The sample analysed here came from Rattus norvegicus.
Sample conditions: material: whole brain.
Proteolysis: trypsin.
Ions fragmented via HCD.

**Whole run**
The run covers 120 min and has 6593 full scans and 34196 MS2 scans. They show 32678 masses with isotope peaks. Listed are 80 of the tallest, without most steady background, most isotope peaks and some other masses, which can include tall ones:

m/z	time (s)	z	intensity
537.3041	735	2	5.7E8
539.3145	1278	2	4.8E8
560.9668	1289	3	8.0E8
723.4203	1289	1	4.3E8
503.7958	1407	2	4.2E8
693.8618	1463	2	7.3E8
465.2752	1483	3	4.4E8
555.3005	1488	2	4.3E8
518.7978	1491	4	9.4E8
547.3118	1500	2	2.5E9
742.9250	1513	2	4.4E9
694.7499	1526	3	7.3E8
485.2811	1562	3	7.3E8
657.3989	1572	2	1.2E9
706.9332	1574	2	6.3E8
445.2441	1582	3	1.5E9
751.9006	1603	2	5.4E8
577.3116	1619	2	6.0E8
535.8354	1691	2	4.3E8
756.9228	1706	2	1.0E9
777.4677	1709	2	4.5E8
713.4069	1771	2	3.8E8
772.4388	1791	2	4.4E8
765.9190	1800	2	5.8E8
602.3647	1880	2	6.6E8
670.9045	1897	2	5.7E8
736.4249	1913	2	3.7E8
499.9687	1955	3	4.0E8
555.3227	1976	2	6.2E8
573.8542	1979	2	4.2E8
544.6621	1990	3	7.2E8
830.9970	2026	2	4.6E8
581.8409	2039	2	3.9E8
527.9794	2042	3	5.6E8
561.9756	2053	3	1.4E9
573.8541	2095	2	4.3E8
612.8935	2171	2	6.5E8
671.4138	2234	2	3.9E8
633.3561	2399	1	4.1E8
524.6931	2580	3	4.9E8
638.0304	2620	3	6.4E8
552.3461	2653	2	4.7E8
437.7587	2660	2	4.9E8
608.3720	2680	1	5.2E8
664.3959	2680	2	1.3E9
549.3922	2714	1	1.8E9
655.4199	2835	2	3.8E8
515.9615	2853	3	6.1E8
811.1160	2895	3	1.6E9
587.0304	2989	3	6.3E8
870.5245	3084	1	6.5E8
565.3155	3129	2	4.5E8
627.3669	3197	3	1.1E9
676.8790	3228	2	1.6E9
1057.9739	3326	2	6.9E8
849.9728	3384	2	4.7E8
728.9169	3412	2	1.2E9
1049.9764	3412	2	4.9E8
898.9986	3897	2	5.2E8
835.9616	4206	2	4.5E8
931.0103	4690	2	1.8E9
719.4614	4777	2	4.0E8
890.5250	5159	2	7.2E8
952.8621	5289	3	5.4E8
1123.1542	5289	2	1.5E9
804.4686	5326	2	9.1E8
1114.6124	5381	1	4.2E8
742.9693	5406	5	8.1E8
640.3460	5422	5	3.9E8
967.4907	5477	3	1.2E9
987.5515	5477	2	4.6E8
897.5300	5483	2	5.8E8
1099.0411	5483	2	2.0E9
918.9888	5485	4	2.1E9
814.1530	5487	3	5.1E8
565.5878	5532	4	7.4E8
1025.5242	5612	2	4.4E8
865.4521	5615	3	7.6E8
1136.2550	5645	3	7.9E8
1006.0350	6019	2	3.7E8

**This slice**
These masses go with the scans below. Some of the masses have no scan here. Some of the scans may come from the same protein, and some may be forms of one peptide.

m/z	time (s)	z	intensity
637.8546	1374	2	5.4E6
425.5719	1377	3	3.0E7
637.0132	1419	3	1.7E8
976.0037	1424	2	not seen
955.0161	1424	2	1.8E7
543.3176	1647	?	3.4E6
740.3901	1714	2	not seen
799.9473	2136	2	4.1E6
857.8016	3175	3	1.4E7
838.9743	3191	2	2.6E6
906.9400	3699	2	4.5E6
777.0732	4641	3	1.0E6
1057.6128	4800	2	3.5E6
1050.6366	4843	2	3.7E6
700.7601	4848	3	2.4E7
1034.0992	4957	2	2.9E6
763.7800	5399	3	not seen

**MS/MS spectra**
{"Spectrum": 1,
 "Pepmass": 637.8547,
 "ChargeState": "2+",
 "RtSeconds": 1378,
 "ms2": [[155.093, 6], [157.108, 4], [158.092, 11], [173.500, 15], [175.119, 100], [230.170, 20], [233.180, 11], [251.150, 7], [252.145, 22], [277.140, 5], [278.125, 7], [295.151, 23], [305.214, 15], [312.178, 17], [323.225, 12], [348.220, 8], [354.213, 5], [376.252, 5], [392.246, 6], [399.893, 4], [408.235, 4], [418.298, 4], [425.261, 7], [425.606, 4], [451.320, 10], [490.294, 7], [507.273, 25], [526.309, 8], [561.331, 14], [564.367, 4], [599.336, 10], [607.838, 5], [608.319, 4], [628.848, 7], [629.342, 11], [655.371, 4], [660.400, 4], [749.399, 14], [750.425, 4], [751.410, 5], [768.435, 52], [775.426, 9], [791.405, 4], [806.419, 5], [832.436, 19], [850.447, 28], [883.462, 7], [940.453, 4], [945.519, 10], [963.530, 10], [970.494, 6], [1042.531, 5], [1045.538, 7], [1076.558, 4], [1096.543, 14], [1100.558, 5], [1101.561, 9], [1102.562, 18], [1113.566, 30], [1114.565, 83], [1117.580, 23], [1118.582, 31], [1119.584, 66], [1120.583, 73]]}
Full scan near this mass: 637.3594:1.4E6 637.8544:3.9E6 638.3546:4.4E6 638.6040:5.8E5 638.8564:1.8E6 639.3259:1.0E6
Peptide: [TMTpro]-SDELTIHR
Certainty: almost certain, 99%
From: Jouberin (Ahi1, Q6DTM3)
Labelled peaks:
  157.11 y1-H2O
  158.09 y1-NH3
  175.12 y1
  295.15 y2-NH3
  305.21 tag ion
  312.18 y2
  392.25 b1
  408.24 y3-NH3
  425.26 y3
  507.27 b2
  526.31 y4
  608.32 a3
  628.85 parent-H2O^2
  629.34 parent-NH3^2
  749.40 b4
  750.43 y6-H2O
  751.41 y6-NH3
  768.44 y6
  832.44 b5-H2O
  850.45 b5
  883.46 y7
  945.52 b6-H2O
  963.53 b6

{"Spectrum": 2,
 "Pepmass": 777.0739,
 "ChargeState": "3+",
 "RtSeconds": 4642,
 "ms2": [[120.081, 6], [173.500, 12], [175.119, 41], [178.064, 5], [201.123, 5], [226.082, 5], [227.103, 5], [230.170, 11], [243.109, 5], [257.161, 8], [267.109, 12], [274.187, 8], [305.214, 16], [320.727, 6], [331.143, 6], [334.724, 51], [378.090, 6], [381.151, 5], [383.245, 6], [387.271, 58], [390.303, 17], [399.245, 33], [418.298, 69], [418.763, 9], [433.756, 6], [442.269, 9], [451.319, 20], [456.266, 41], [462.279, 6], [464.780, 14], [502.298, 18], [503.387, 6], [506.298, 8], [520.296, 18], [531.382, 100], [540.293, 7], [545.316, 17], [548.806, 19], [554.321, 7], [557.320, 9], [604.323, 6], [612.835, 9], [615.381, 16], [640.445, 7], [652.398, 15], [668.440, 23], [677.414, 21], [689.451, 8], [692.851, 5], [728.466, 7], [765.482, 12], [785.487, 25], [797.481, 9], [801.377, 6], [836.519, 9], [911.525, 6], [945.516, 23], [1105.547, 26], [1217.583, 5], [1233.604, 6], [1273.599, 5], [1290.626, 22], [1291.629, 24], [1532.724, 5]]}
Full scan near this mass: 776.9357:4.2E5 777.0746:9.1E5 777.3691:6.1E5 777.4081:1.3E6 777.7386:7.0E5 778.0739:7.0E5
Peptide: [TMTpro]-LIHENQGQC[Carbamidomethyl]C[Carbamidomethyl]GLIDLVR
Certainty: almost certain, 99%
From: Spectrin repeat containing nuclear envelope protein 1 (Syne1, A0ABK0LEP2)
Labelled peaks:
  175.12 y1
  243.11 int(NQ)
  257.16 y2-NH3
  267.11 int(HE)
  274.19 y2
  305.21 tag ion
  331.14 int(C[Carbamidomethyl]GL)
  334.72 b3^2
  378.09 int(C[Carbamidomethyl]C[Carbamidomethyl]G)
  381.15 int(HEN)
  387.27 y3
  390.30 a1
  399.25 b4^2
  418.30 b1
  456.27 b5^2
  502.30 y4
  503.39 a2
  520.30 b6^2
  531.38 b2
  540.29 b7-NH3^2
  548.81 b7^2
  604.32 b8-NH3^2
  612.84 b8^2
  615.38 y5
  640.45 a3
  668.44 b3
  692.85 b9^2
  728.47 y6
  785.49 y7
  797.48 b4
  801.38 b11^2
  911.53 b5
  945.52 y8
  1105.55 y9
  1233.60 y10
  1273.60 y11-NH3
  1290.63 y11
  1291.63 y11+i
  1532.72 y13
Looks chimeric with: [TMTpro]-YIAIASTTVETAEPEK[TMTpro] [z=3] - y1 451.32, b3 652.40, y3 677.41, b4 765.48, b5 836.52

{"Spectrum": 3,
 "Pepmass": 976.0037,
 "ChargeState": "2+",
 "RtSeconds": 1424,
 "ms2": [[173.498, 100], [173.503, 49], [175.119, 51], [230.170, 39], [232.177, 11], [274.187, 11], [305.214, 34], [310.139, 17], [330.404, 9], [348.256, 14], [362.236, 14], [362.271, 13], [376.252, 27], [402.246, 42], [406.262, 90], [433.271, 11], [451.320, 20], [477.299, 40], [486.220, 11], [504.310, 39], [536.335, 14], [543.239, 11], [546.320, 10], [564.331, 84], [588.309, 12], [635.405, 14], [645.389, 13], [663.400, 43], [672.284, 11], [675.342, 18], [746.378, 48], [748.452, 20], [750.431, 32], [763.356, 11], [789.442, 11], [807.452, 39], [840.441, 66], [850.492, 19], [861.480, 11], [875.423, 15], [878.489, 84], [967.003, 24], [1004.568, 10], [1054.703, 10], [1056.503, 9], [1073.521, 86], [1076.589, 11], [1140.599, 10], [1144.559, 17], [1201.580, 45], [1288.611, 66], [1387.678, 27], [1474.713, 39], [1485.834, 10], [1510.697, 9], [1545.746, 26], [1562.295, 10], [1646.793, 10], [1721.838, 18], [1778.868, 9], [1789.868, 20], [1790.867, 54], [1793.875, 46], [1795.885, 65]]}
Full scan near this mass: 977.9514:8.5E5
Peptide: [TMTpro]-TASVSGAPTEASGEQVR
Certainty: almost certain, 99%
From: Centrosomal protein 170B (Cep170b, D4A1G8)
Labelled peaks:
  175.12 y1
  274.19 y2
  305.21 tag ion
  402.25 y3
  406.26 b1
  477.30 b2
  486.22 int(PTEAS)
  536.34 a3
  543.24 int(PTEASG)
  546.32 b3-H2O
  564.33 b3
  588.31 y5
  635.41 a4
  645.39 b4-H2O
  663.40 b4
  675.34 y6
  746.38 y7
  750.43 b5
  789.44 b6-H2O
  807.45 b6
  850.49 a7
  875.42 y8
  878.49 b7
  967.00 parent-H2O^2
  1056.50 y10-NH3
  1073.52 y10
  1076.59 b9
  1144.56 y11
  1201.58 y12
  1288.61 y13
  1387.68 y14
  1474.71 y15
  1545.75 y16

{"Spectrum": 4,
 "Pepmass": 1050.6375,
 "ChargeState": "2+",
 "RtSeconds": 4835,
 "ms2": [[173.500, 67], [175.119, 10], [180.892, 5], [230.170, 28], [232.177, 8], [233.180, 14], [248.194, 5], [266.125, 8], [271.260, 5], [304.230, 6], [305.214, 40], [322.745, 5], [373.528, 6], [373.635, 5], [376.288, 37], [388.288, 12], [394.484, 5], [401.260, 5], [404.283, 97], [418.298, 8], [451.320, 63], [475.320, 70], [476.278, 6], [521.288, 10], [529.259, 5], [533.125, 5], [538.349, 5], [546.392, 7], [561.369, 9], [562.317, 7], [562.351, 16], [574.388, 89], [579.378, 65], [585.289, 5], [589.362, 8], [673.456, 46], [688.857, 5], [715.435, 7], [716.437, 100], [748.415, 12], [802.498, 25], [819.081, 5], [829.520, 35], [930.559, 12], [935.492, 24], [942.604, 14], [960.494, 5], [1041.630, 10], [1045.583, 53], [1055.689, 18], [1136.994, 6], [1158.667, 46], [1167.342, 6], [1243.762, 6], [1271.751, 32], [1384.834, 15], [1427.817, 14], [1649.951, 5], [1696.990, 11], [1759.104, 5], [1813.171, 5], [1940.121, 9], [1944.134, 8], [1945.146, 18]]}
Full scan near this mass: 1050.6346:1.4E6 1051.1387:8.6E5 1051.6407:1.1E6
Peptide: [TMTpro]-VAVVEQDLIIHQK[TMTpro]
Certainty: almost certain, 99%
From: Microtubule-associated protein 1A (Map1a, P34926)
Labelled peaks:
  266.13 int(HQ)
  305.21 tag ion
  376.29 a1
  404.28 b1
  451.32 y1
  475.32 b2
  546.39 a3
  561.37 y2-H2O
  562.35 y2-NH3
  574.39 b3
  579.38 y2
  673.46 b4
  716.44 y3
  802.50 b5
  829.52 y4
  930.56 b6
  942.60 y5
  1041.63 parent-H2O^2
  1045.58 b7
  1055.69 y6
  1158.67 b8
  1243.76 a9
  1271.75 b9
  1384.83 b10
  1427.82 y9
  1649.95 b12
  1696.99 y12

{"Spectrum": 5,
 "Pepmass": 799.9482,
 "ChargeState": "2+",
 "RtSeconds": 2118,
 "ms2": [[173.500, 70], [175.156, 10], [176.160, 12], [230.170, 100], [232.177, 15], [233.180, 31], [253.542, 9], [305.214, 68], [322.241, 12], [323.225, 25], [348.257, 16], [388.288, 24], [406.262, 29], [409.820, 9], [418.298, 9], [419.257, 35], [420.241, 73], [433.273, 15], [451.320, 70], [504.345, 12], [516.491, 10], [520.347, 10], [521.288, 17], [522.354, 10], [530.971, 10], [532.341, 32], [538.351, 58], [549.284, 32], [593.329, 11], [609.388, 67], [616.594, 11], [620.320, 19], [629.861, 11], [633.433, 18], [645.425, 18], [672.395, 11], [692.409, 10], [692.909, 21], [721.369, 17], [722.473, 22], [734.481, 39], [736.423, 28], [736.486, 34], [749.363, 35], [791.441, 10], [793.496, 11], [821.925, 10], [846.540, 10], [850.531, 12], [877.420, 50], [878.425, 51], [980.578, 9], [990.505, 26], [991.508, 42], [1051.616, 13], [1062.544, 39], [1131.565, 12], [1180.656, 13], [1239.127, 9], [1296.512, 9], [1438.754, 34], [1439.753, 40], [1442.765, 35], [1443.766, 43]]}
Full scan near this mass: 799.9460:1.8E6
Peptide: [TMTpro]-DEAEQLASK[TMTpro]
Certainty: almost certain, 99%
From: Spectrin repeat containing nuclear envelope protein 1 (Syne1, A0ABK0LEP2)
Labelled peaks:
  305.21 tag ion
  420.24 b1
  451.32 y1
  521.29 a2
  538.35 y2
  549.28 b2
  609.39 y3
  620.32 b3
  721.37 a4
  722.47 y4
  749.36 b4
  791.44 parent-NH3^2
  850.53 y5
  877.42 b5
  878.43 b5+i
  990.51 b6

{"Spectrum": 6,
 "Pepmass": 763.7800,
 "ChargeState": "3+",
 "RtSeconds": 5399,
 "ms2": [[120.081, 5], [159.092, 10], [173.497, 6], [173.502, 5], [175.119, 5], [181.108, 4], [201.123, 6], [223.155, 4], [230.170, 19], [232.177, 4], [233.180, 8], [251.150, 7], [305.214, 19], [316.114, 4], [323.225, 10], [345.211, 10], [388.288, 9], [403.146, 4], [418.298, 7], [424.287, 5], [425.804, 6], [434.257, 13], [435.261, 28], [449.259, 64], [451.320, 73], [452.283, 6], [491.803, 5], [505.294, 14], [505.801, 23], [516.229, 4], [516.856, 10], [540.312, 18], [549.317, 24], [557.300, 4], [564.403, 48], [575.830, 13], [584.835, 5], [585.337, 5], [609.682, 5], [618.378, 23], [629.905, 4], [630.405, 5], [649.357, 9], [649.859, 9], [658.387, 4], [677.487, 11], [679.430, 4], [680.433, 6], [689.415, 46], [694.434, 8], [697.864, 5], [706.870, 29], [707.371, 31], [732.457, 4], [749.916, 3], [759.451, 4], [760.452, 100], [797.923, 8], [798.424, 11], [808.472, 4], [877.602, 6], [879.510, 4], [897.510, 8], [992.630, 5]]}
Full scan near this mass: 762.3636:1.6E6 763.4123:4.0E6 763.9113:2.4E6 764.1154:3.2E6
Peptide: [TMTpro]-EALAAHLSAEDISILK[TMTpro]
Certainty: almost certain, 99%
From: Spectrin repeat containing nuclear envelope protein 1 (Syne1, A0ABK0LEP2)
Labelled peaks:
  201.12 int(LS)
  223.16 int(HL-CO)
  251.15 int(HL)
  305.21 tag ion
  316.11 int(AED)
  403.15 int(SAED)
  434.26 b1
  449.26 b6^2
  451.32 y1
  505.29 b2
  505.80 b7^2
  540.31 b8-H2O^2
  549.32 b8^2
  564.40 y2
  575.83 b9-H2O^2
  584.84 b9^2
  585.34 b9^2+i
  618.38 b3
  649.36 b10^2
  649.86 b10^2+i
  677.49 y3
  689.42 b4
  697.86 b11-H2O^2
  706.87 b11^2
  707.37 b11^2+i
  732.46 a5
  760.45 b5
  797.92 b13-H2O^2
  798.42 b13-H2O^2+i
  877.60 y5
  897.51 b6
  992.63 y6

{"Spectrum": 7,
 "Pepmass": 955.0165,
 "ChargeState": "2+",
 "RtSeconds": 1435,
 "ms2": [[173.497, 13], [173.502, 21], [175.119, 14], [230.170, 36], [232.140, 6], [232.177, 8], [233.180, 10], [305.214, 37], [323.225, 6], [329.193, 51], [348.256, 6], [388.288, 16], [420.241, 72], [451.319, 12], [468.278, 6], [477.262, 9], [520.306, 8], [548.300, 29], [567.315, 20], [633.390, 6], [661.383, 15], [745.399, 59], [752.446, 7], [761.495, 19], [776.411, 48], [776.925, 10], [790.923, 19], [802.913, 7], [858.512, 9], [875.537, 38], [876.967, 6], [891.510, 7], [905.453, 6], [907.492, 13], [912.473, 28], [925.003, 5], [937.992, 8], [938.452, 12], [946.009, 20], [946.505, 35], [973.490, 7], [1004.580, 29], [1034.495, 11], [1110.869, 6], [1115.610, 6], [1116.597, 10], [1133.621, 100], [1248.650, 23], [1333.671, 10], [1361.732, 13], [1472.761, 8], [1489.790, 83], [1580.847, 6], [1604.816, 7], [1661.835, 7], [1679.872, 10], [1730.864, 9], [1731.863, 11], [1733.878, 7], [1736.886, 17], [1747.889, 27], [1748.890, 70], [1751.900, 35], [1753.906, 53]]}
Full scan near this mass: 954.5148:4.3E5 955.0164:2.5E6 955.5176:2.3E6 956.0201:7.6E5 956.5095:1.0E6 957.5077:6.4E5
Peptide: [TMTpro]-DGALDEENK[TMTpro]PGR
Certainty: almost certain, 99%
From: Microtubule-associated protein 1A (Map1a, P34926)
Labelled peaks:
  175.12 y1
  232.14 y2
  305.21 tag ion
  329.19 y3
  420.24 b1
  477.26 b2
  520.31 a3
  548.30 b3
  567.32 y7^2
  633.39 a4
  661.38 b4
  745.40 y11^2
  761.50 y4
  776.41 b5
  790.92 b9^2
  858.51 y5-NH3
  875.54 y5
  905.45 b6
  946.01 parent-H2O^2
  946.51 parent-NH3^2
  1004.58 y6
  1034.50 b7
  1115.61 y7-H2O
  1116.60 y7-NH3
  1133.62 y7
  1248.65 y8
  1361.73 y9
  1472.76 y11-NH3
  1489.79 y11
  1580.85 b9

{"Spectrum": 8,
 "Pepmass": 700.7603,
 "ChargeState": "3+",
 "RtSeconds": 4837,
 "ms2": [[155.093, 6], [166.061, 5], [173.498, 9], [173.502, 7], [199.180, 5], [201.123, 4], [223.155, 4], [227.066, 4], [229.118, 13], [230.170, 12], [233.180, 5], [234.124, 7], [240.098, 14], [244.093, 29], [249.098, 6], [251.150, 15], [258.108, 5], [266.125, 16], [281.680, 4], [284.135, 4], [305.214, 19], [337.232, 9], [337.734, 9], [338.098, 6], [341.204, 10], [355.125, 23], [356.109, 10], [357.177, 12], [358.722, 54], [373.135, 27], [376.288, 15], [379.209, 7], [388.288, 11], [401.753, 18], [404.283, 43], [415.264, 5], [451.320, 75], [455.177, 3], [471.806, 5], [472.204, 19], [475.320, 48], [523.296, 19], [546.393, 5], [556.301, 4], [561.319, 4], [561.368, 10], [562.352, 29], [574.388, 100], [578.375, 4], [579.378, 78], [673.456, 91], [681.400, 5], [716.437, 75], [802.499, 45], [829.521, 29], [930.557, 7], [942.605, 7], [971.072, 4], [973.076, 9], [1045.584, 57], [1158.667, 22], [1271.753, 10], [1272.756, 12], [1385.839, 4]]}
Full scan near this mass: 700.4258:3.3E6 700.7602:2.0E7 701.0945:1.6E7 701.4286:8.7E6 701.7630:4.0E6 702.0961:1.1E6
Same neutral mass as scan 4, at another charge and at about the same time. The peaks in common include that scan's b7, b8, b9, y1, y2, y3, y4 and y5.
Peptide: [TMTpro]-VAVVEQDLIIHQK[TMTpro]
Certainty: almost certain, 99%
From: Microtubule-associated protein 1A (Map1a, P34926)
Labelled peaks:
  201.12 int(VE-CO)
  223.16 int(IH-CO)
  229.12 int(VE)
  240.10 int(EQ-H2O)
  244.09 int(QD)
  251.15 int(IH)
  258.11 int(EQ)
  266.13 int(HQ)
  281.68 y2-NH3^2
  305.21 tag ion
  355.13 int(EQD-H2O)
  357.18 int(VEQ)
  358.72 y3^2
  373.14 int(EQD)
  376.29 a1
  379.21 int(IHQ)
  404.28 b1
  415.26 y4^2
  451.32 y1
  471.81 y5^2
  472.20 int(VEQD)
  475.32 b2
  546.39 a3
  561.37 y2-H2O
  562.35 y2-NH3
  574.39 b3
  579.38 y2
  673.46 b4
  716.44 y3
  802.50 b5
  829.52 y4
  930.56 b6
  942.61 y5
  1045.58 b7
  1158.67 b8
  1271.75 b9
  1272.76 b9+i

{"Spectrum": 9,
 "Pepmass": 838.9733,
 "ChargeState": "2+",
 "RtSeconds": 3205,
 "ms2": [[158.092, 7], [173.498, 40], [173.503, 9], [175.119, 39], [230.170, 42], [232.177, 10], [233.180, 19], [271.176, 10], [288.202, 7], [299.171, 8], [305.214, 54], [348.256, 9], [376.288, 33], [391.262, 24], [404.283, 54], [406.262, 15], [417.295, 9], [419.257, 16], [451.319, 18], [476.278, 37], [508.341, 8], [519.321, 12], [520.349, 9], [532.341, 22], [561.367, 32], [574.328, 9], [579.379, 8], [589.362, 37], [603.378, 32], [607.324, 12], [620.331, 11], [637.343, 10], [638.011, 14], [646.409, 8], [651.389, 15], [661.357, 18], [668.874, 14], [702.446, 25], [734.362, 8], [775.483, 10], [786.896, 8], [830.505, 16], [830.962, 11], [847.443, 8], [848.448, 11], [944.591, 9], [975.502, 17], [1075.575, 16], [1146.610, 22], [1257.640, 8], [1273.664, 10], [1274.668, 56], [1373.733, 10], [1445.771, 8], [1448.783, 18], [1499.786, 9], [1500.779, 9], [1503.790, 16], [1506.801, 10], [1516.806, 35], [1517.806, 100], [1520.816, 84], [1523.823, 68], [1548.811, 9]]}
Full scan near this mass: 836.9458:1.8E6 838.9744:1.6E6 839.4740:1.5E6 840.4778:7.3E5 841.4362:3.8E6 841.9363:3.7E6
Peptide: [TMTpro]-VQAVQLC[Carbamidomethyl]QSALR
Certainty: almost certain, 99%
From: Spectrin repeat containing nuclear envelope protein 1 (Syne1, A0ABK0LEP2)
Labelled peaks:
  158.09 y1-NH3
  175.12 y1
  271.18 y2-NH3
  288.20 y2
  299.17 int(QAV)
  305.21 tag ion
  376.29 a1
  404.28 b1
  532.34 b2
  574.33 y5
  603.38 b3
  637.34 y11^2
  702.45 b4
  734.36 y6
  830.51 b5
  847.44 y7
  975.50 y8
  1273.66 y11

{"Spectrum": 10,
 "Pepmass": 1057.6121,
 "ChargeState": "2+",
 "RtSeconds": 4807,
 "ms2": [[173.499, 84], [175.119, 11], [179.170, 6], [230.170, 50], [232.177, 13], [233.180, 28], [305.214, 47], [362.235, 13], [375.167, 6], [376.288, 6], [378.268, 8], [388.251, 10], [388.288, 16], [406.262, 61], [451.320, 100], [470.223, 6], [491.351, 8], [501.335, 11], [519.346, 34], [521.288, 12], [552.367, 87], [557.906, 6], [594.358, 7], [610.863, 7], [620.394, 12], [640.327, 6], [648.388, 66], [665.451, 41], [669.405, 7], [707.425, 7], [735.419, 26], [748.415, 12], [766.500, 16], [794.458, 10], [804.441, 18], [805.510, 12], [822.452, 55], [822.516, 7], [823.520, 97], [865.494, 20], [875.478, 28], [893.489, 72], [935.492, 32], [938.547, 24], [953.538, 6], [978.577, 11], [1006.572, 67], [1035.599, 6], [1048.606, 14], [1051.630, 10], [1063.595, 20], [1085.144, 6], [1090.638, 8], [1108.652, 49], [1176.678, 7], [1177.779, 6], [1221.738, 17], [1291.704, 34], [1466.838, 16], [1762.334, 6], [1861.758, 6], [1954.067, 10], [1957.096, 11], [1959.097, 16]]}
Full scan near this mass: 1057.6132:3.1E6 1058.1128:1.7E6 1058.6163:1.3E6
Peptide: [TMTpro]-TLESSAIGLDGTLTK[TMTpro]
Certainty: almost certain, 99%
From: Spectrin repeat containing nuclear envelope protein 1 (Syne1, A0ABK0LEP2)
Labelled peaks:
  305.21 tag ion
  378.27 a1
  406.26 b1
  451.32 y1
  491.35 a2
  501.34 b2-H2O
  519.35 b2
  552.37 y2
  620.39 a3
  648.39 b3
  665.45 y3
  707.43 a4
  735.42 b4
  766.50 y4
  794.46 a5
  804.44 b5-H2O
  805.51 y5-H2O
  822.45 b5
  823.52 y5
  865.49 a6
  875.48 b6-H2O
  893.49 b6
  938.55 y6
  978.58 a7
  1006.57 b7
  1035.60 a8
  1048.61 parent-H2O^2
  1051.63 y7
  1063.60 b8
  1090.64 y8-H2O
  1108.65 y8
  1176.68 b9
  1221.74 y9
  1291.70 b10
  1466.84 y12

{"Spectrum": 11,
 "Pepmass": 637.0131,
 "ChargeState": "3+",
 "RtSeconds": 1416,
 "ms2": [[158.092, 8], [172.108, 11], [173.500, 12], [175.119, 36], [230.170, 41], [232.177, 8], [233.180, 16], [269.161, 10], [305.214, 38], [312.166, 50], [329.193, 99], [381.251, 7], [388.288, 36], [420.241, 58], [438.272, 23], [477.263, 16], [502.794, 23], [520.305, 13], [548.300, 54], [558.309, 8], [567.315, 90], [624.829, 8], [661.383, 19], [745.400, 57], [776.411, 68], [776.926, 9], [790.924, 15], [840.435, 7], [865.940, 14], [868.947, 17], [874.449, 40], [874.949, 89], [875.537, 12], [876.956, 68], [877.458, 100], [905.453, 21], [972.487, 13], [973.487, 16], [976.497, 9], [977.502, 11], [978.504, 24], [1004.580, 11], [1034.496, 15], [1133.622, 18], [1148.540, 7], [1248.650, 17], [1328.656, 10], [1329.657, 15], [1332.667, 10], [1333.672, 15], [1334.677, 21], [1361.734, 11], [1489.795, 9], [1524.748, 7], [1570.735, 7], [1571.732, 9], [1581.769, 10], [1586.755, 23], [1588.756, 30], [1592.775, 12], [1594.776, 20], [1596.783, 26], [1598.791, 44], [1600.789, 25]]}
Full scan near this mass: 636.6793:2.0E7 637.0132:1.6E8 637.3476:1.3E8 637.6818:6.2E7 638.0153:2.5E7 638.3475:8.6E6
The same neutral mass as scan 7, in a different charge state and at about the same time. Shared peaks include scan 7's y5, y6, y7, y7^2, y8, y9, y11 and y11^2.
Peptide: [TMTpro]-DGALDEENK[TMTpro]PGR
Certainty: almost certain, 99%
From: Microtubule-associated protein 1A (Map1a, P34926)
Labelled peaks:
  158.09 y1-NH3
  175.12 y1
  305.21 tag ion
  312.17 y3-NH3
  329.19 y3
  381.25 y4^2
  420.24 b1
  438.27 y5^2
  477.26 b2
  502.79 y6^2
  520.31 a3
  548.30 b3
  558.31 y7-H2O^2
  567.32 y7^2
  624.83 y8^2
  661.38 b4
  745.40 y11^2
  776.41 b5
  790.92 b9^2
  875.54 y5
  877.46 a6
  905.45 b6
  1004.58 y6
  1034.50 b7
  1133.62 y7
  1148.54 b8
  1248.65 y8
  1361.73 y9
  1489.80 y11

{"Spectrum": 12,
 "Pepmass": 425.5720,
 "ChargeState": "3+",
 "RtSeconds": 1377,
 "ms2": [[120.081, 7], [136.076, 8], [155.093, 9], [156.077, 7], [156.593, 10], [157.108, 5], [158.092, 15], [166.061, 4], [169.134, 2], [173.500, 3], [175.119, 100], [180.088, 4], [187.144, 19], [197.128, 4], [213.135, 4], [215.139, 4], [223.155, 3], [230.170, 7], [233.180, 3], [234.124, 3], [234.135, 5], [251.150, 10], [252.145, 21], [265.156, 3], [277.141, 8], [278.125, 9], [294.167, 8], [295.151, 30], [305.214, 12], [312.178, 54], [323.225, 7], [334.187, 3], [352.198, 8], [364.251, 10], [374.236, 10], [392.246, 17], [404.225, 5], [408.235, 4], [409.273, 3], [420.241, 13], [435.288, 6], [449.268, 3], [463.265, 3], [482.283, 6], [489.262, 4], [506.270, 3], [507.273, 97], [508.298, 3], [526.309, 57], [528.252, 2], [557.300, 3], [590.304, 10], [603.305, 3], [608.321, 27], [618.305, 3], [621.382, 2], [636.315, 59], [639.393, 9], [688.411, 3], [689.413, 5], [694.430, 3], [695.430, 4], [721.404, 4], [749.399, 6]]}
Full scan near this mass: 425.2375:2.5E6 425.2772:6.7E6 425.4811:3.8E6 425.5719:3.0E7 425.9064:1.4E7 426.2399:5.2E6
Same neutral mass as scan 1, in a different charge state and at about the same time. The peaks in common include that scan's b1, b2, b4, y1, y2 and y4.
Peptide: [TMTpro]-SDELTIHR
Certainty: almost certain, 99%
From: Jouberin (Ahi1, Q6DTM3)
Labelled peaks:
  156.59 y2^2
  157.11 y1-H2O
  158.09 y1-NH3
  175.12 y1
  187.14 int(LT-CO)
  197.13 int(LT-H2O)
  213.14 y3^2
  215.14 int(LT)
  223.16 int(IH-CO)
  251.15 int(IH)
  294.17 y2-H2O
  295.15 y2-NH3
  305.21 tag ion
  312.18 y2
  334.19 int(TIH-H2O)
  352.20 int(TIH)
  364.25 a1
  392.25 b1
  408.24 y3-NH3
  489.26 b2-H2O
  507.27 b2
  508.30 y4-H2O
  526.31 y4
  608.32 a3
  618.31 b3-H2O
  621.38 y5-H2O
  636.32 b3
  639.39 y5
  721.40 a4
  749.40 b4

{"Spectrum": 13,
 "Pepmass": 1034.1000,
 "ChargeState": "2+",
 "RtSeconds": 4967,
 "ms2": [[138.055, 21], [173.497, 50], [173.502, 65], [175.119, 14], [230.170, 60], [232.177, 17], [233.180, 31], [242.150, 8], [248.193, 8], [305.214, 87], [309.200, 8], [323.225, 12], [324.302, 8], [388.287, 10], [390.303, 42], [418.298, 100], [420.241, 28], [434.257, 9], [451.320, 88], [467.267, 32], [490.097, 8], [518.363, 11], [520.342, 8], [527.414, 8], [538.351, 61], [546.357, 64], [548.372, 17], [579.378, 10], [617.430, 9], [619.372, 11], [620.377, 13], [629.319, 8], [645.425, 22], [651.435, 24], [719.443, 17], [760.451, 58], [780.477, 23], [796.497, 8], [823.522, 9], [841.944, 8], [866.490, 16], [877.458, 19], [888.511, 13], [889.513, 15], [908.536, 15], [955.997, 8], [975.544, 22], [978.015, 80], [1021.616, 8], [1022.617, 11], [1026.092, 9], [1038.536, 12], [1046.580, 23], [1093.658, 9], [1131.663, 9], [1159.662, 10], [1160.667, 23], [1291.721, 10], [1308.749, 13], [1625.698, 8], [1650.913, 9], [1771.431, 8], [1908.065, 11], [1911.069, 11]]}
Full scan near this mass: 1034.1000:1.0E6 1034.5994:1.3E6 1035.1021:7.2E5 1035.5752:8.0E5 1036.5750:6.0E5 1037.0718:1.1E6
Peptide: [TMTpro]-LQVDQSALQELSK[TMTpro]
Certainty: almost certain, 99%
From: Spectrin repeat containing nuclear envelope protein 1 (Syne1, A0ABK0LEP2)
Labelled peaks:
  242.15 int(LQ)
  305.21 tag ion
  390.30 a1
  418.30 b1
  451.32 y1
  518.36 a2
  520.34 y2-H2O
  538.35 y2
  546.36 b2
  617.43 a3
  645.43 b3
  651.44 y3
  760.45 b4
  780.48 y4
  888.51 b5
  908.54 y5
  975.54 b6
  1021.62 y6
  1046.58 b7
  1131.66 a8
  1159.66 b8

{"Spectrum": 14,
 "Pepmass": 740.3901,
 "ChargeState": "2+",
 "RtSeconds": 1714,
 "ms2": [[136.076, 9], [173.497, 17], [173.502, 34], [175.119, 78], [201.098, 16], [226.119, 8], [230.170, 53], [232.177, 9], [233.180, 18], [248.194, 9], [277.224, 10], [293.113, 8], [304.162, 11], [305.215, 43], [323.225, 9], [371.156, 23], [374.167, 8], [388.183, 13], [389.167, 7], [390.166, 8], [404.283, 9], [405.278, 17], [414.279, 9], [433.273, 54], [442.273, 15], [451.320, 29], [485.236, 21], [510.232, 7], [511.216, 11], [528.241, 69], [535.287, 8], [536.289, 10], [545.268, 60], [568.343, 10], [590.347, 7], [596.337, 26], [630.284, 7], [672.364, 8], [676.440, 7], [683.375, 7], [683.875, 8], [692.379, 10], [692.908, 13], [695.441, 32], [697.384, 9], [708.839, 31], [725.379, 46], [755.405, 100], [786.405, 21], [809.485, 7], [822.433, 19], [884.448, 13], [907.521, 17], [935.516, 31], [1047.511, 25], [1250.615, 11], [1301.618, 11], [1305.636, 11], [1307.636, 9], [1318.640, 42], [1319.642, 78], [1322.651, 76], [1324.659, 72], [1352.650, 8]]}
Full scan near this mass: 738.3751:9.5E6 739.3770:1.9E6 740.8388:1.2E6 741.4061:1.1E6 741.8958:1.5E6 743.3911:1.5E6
Peptide: [TMTpro]-QYEPIPGSER
Certainty: almost certain, 99%
From: Complement C8 alpha chain (C8a, D3ZWD6)
Labelled peaks:
  136.08 imm Y
  175.12 y1
  304.16 y2
  305.22 tag ion
  371.16 int(PGSE)
  374.17 y3-NH3
  390.17 int(YEP)
  405.28 a1
  433.27 b1
  528.24 y5-NH3
  545.27 y5
  568.34 a2
  596.34 b2
  697.38 a3
  725.38 b3
  755.41 y7
  822.43 b4
  884.45 y8
  907.52 a5
  935.52 b5
  1047.51 y9

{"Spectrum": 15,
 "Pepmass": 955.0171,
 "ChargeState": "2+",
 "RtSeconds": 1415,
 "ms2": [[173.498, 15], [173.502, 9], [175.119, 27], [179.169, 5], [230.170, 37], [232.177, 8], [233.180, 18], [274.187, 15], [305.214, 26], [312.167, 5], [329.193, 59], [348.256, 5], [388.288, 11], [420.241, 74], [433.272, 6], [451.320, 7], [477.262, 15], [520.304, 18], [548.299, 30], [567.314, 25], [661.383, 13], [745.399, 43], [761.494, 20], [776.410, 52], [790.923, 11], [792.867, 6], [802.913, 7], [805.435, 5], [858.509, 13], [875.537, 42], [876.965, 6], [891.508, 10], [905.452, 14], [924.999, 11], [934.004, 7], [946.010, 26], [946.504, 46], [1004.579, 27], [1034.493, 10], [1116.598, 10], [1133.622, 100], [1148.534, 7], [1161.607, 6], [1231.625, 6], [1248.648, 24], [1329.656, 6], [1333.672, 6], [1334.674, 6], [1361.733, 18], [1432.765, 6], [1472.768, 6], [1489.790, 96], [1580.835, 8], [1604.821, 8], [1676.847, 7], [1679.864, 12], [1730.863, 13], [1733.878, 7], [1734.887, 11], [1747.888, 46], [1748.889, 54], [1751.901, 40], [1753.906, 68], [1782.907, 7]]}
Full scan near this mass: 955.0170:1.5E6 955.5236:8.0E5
The same precursor as scan 7 and at about the same time. Recurring here: that scan's y5, y6, y7, y7^2, y8, y9, y11 and y11^2.
Peptide: [TMTpro]-DGALDEENK[TMTpro]PGR
Certainty: almost certain, 99%
From: Microtubule-associated protein 1A (Map1a, P34926)
Labelled peaks:
  175.12 y1
  305.21 tag ion
  312.17 y3-NH3
  329.19 y3
  420.24 b1
  477.26 b2
  520.30 a3
  548.30 b3
  567.31 y7^2
  661.38 b4
  745.40 y11^2
  761.49 y4
  776.41 b5
  790.92 b9^2
  805.44 int(EENK[TMTpro])
  858.51 y5-NH3
  875.54 y5
  905.45 b6
  946.01 parent-H2O^2
  946.50 parent-NH3^2
  1004.58 y6
  1034.49 b7
  1116.60 y7-NH3
  1133.62 y7
  1148.53 b8
  1231.63 y8-NH3
  1248.65 y8
  1361.73 y9
  1432.77 y10
  1472.77 y11-NH3
  1489.79 y11
  1580.84 b9

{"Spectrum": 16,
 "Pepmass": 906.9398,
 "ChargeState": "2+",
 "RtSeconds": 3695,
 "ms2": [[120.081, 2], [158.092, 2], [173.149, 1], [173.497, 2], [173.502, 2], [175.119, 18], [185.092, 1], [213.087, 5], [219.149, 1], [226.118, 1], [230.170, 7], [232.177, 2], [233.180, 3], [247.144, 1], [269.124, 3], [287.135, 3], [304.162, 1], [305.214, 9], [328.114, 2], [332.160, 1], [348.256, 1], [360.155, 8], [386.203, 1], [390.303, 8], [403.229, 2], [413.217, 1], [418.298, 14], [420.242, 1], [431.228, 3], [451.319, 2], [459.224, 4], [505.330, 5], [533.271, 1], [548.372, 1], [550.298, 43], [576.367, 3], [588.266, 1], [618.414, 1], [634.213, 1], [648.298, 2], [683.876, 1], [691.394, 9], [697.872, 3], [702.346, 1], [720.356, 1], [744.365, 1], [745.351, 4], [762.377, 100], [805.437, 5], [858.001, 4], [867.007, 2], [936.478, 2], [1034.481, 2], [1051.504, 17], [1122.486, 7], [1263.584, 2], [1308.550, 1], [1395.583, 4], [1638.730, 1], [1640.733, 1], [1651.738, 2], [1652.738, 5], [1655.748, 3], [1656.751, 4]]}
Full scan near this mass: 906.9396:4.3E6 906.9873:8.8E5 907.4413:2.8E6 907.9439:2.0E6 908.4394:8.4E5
Peptide: [TMTpro]-LSADNMDPDFVER
Certainty: almost certain, 99%
From: Sorting nexin-4 (Snx4, A0A8I6AAD8)
Labelled peaks:
  120.08 imm F
  158.09 y1-NH3
  175.12 y1
  185.09 int(DP-CO)
  213.09 int(DP)
  219.15 int(FV-CO)
  247.14 int(FV)
  287.14 y2-NH3
  304.16 y2
  305.21 tag ion
  328.11 int(DPD)
  360.16 int(PDF)
  386.20 y3-NH3
  390.30 a1
  403.23 y3
  418.30 b1
  459.22 int(PDFV)
  505.33 b2
  533.27 y4-NH3
  548.37 a3
  550.30 y4
  576.37 b3
  588.27 int(PDFVE)
  648.30 y5-NH3
  691.39 b4
  744.37 y6-H2O
  745.35 y6-NH3
  762.38 y6
  805.44 b5
  936.48 b6
  1034.48 b7-NH3
  1051.50 b7
  1122.49 y9
  1263.58 b9
  1308.55 y11
  1395.58 y12

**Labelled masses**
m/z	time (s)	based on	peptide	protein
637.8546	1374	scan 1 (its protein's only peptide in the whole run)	[TMTpro]-SDELTIHR	Ahi1 (rests on one peptide)
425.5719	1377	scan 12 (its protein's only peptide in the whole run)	[TMTpro]-SDELTIHR	Ahi1 (rests on one peptide)
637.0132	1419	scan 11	[TMTpro]-DGALDEENK[TMTpro]PGR	Map1a
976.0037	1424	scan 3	[TMTpro]-TASVSGAPTEASGEQVR	Cep170b
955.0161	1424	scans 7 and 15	[TMTpro]-DGALDEENK[TMTpro]PGR	Map1a
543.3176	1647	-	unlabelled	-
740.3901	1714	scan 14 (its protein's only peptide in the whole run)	[TMTpro]-QYEPIPGSER	C8a (rests on one peptide)
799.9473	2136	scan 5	[TMTpro]-DEAEQLASK[TMTpro]	Syne1
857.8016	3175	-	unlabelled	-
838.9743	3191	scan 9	[TMTpro]-VQAVQLC[Carbamidomethyl]QSALR	Syne1
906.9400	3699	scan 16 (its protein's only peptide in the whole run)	[TMTpro]-LSADNMDPDFVER	Snx4 (rests on one peptide)
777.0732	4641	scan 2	[TMTpro]-LIHENQGQC[Carbamidomethyl]C[Carbamidomethyl]GLIDLVR	Syne1
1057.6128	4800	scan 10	[TMTpro]-TLESSAIGLDGTLTK[TMTpro]	Syne1
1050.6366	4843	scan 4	[TMTpro]-VAVVEQDLIIHQK[TMTpro]	Map1a
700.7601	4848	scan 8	[TMTpro]-VAVVEQDLIIHQK[TMTpro]	Map1a
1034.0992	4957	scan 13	[TMTpro]-LQVDQSALQELSK[TMTpro]	Syne1
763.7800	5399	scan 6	[TMTpro]-EALAAHLSAEDISILK[TMTpro]	Syne1

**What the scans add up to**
- Scans 2, 5, 6, 9, 10 and 13: 6 peptides of Spectrin repeat containing nuclear envelope protein 1 (Syne1, A0ABK0LEP2). These scans cover residues 1906-1920, 2061-2077, 5674-5685, 6163-6171, 6553-6565 and 7739-7754 of its 8820 residues.
- Scans 4, 7, 8, 11 and 15: 2 peptides of Microtubule-associated protein 1A (Map1a, P34926). These scans cover residues 1346-1370 of its 2774 residues.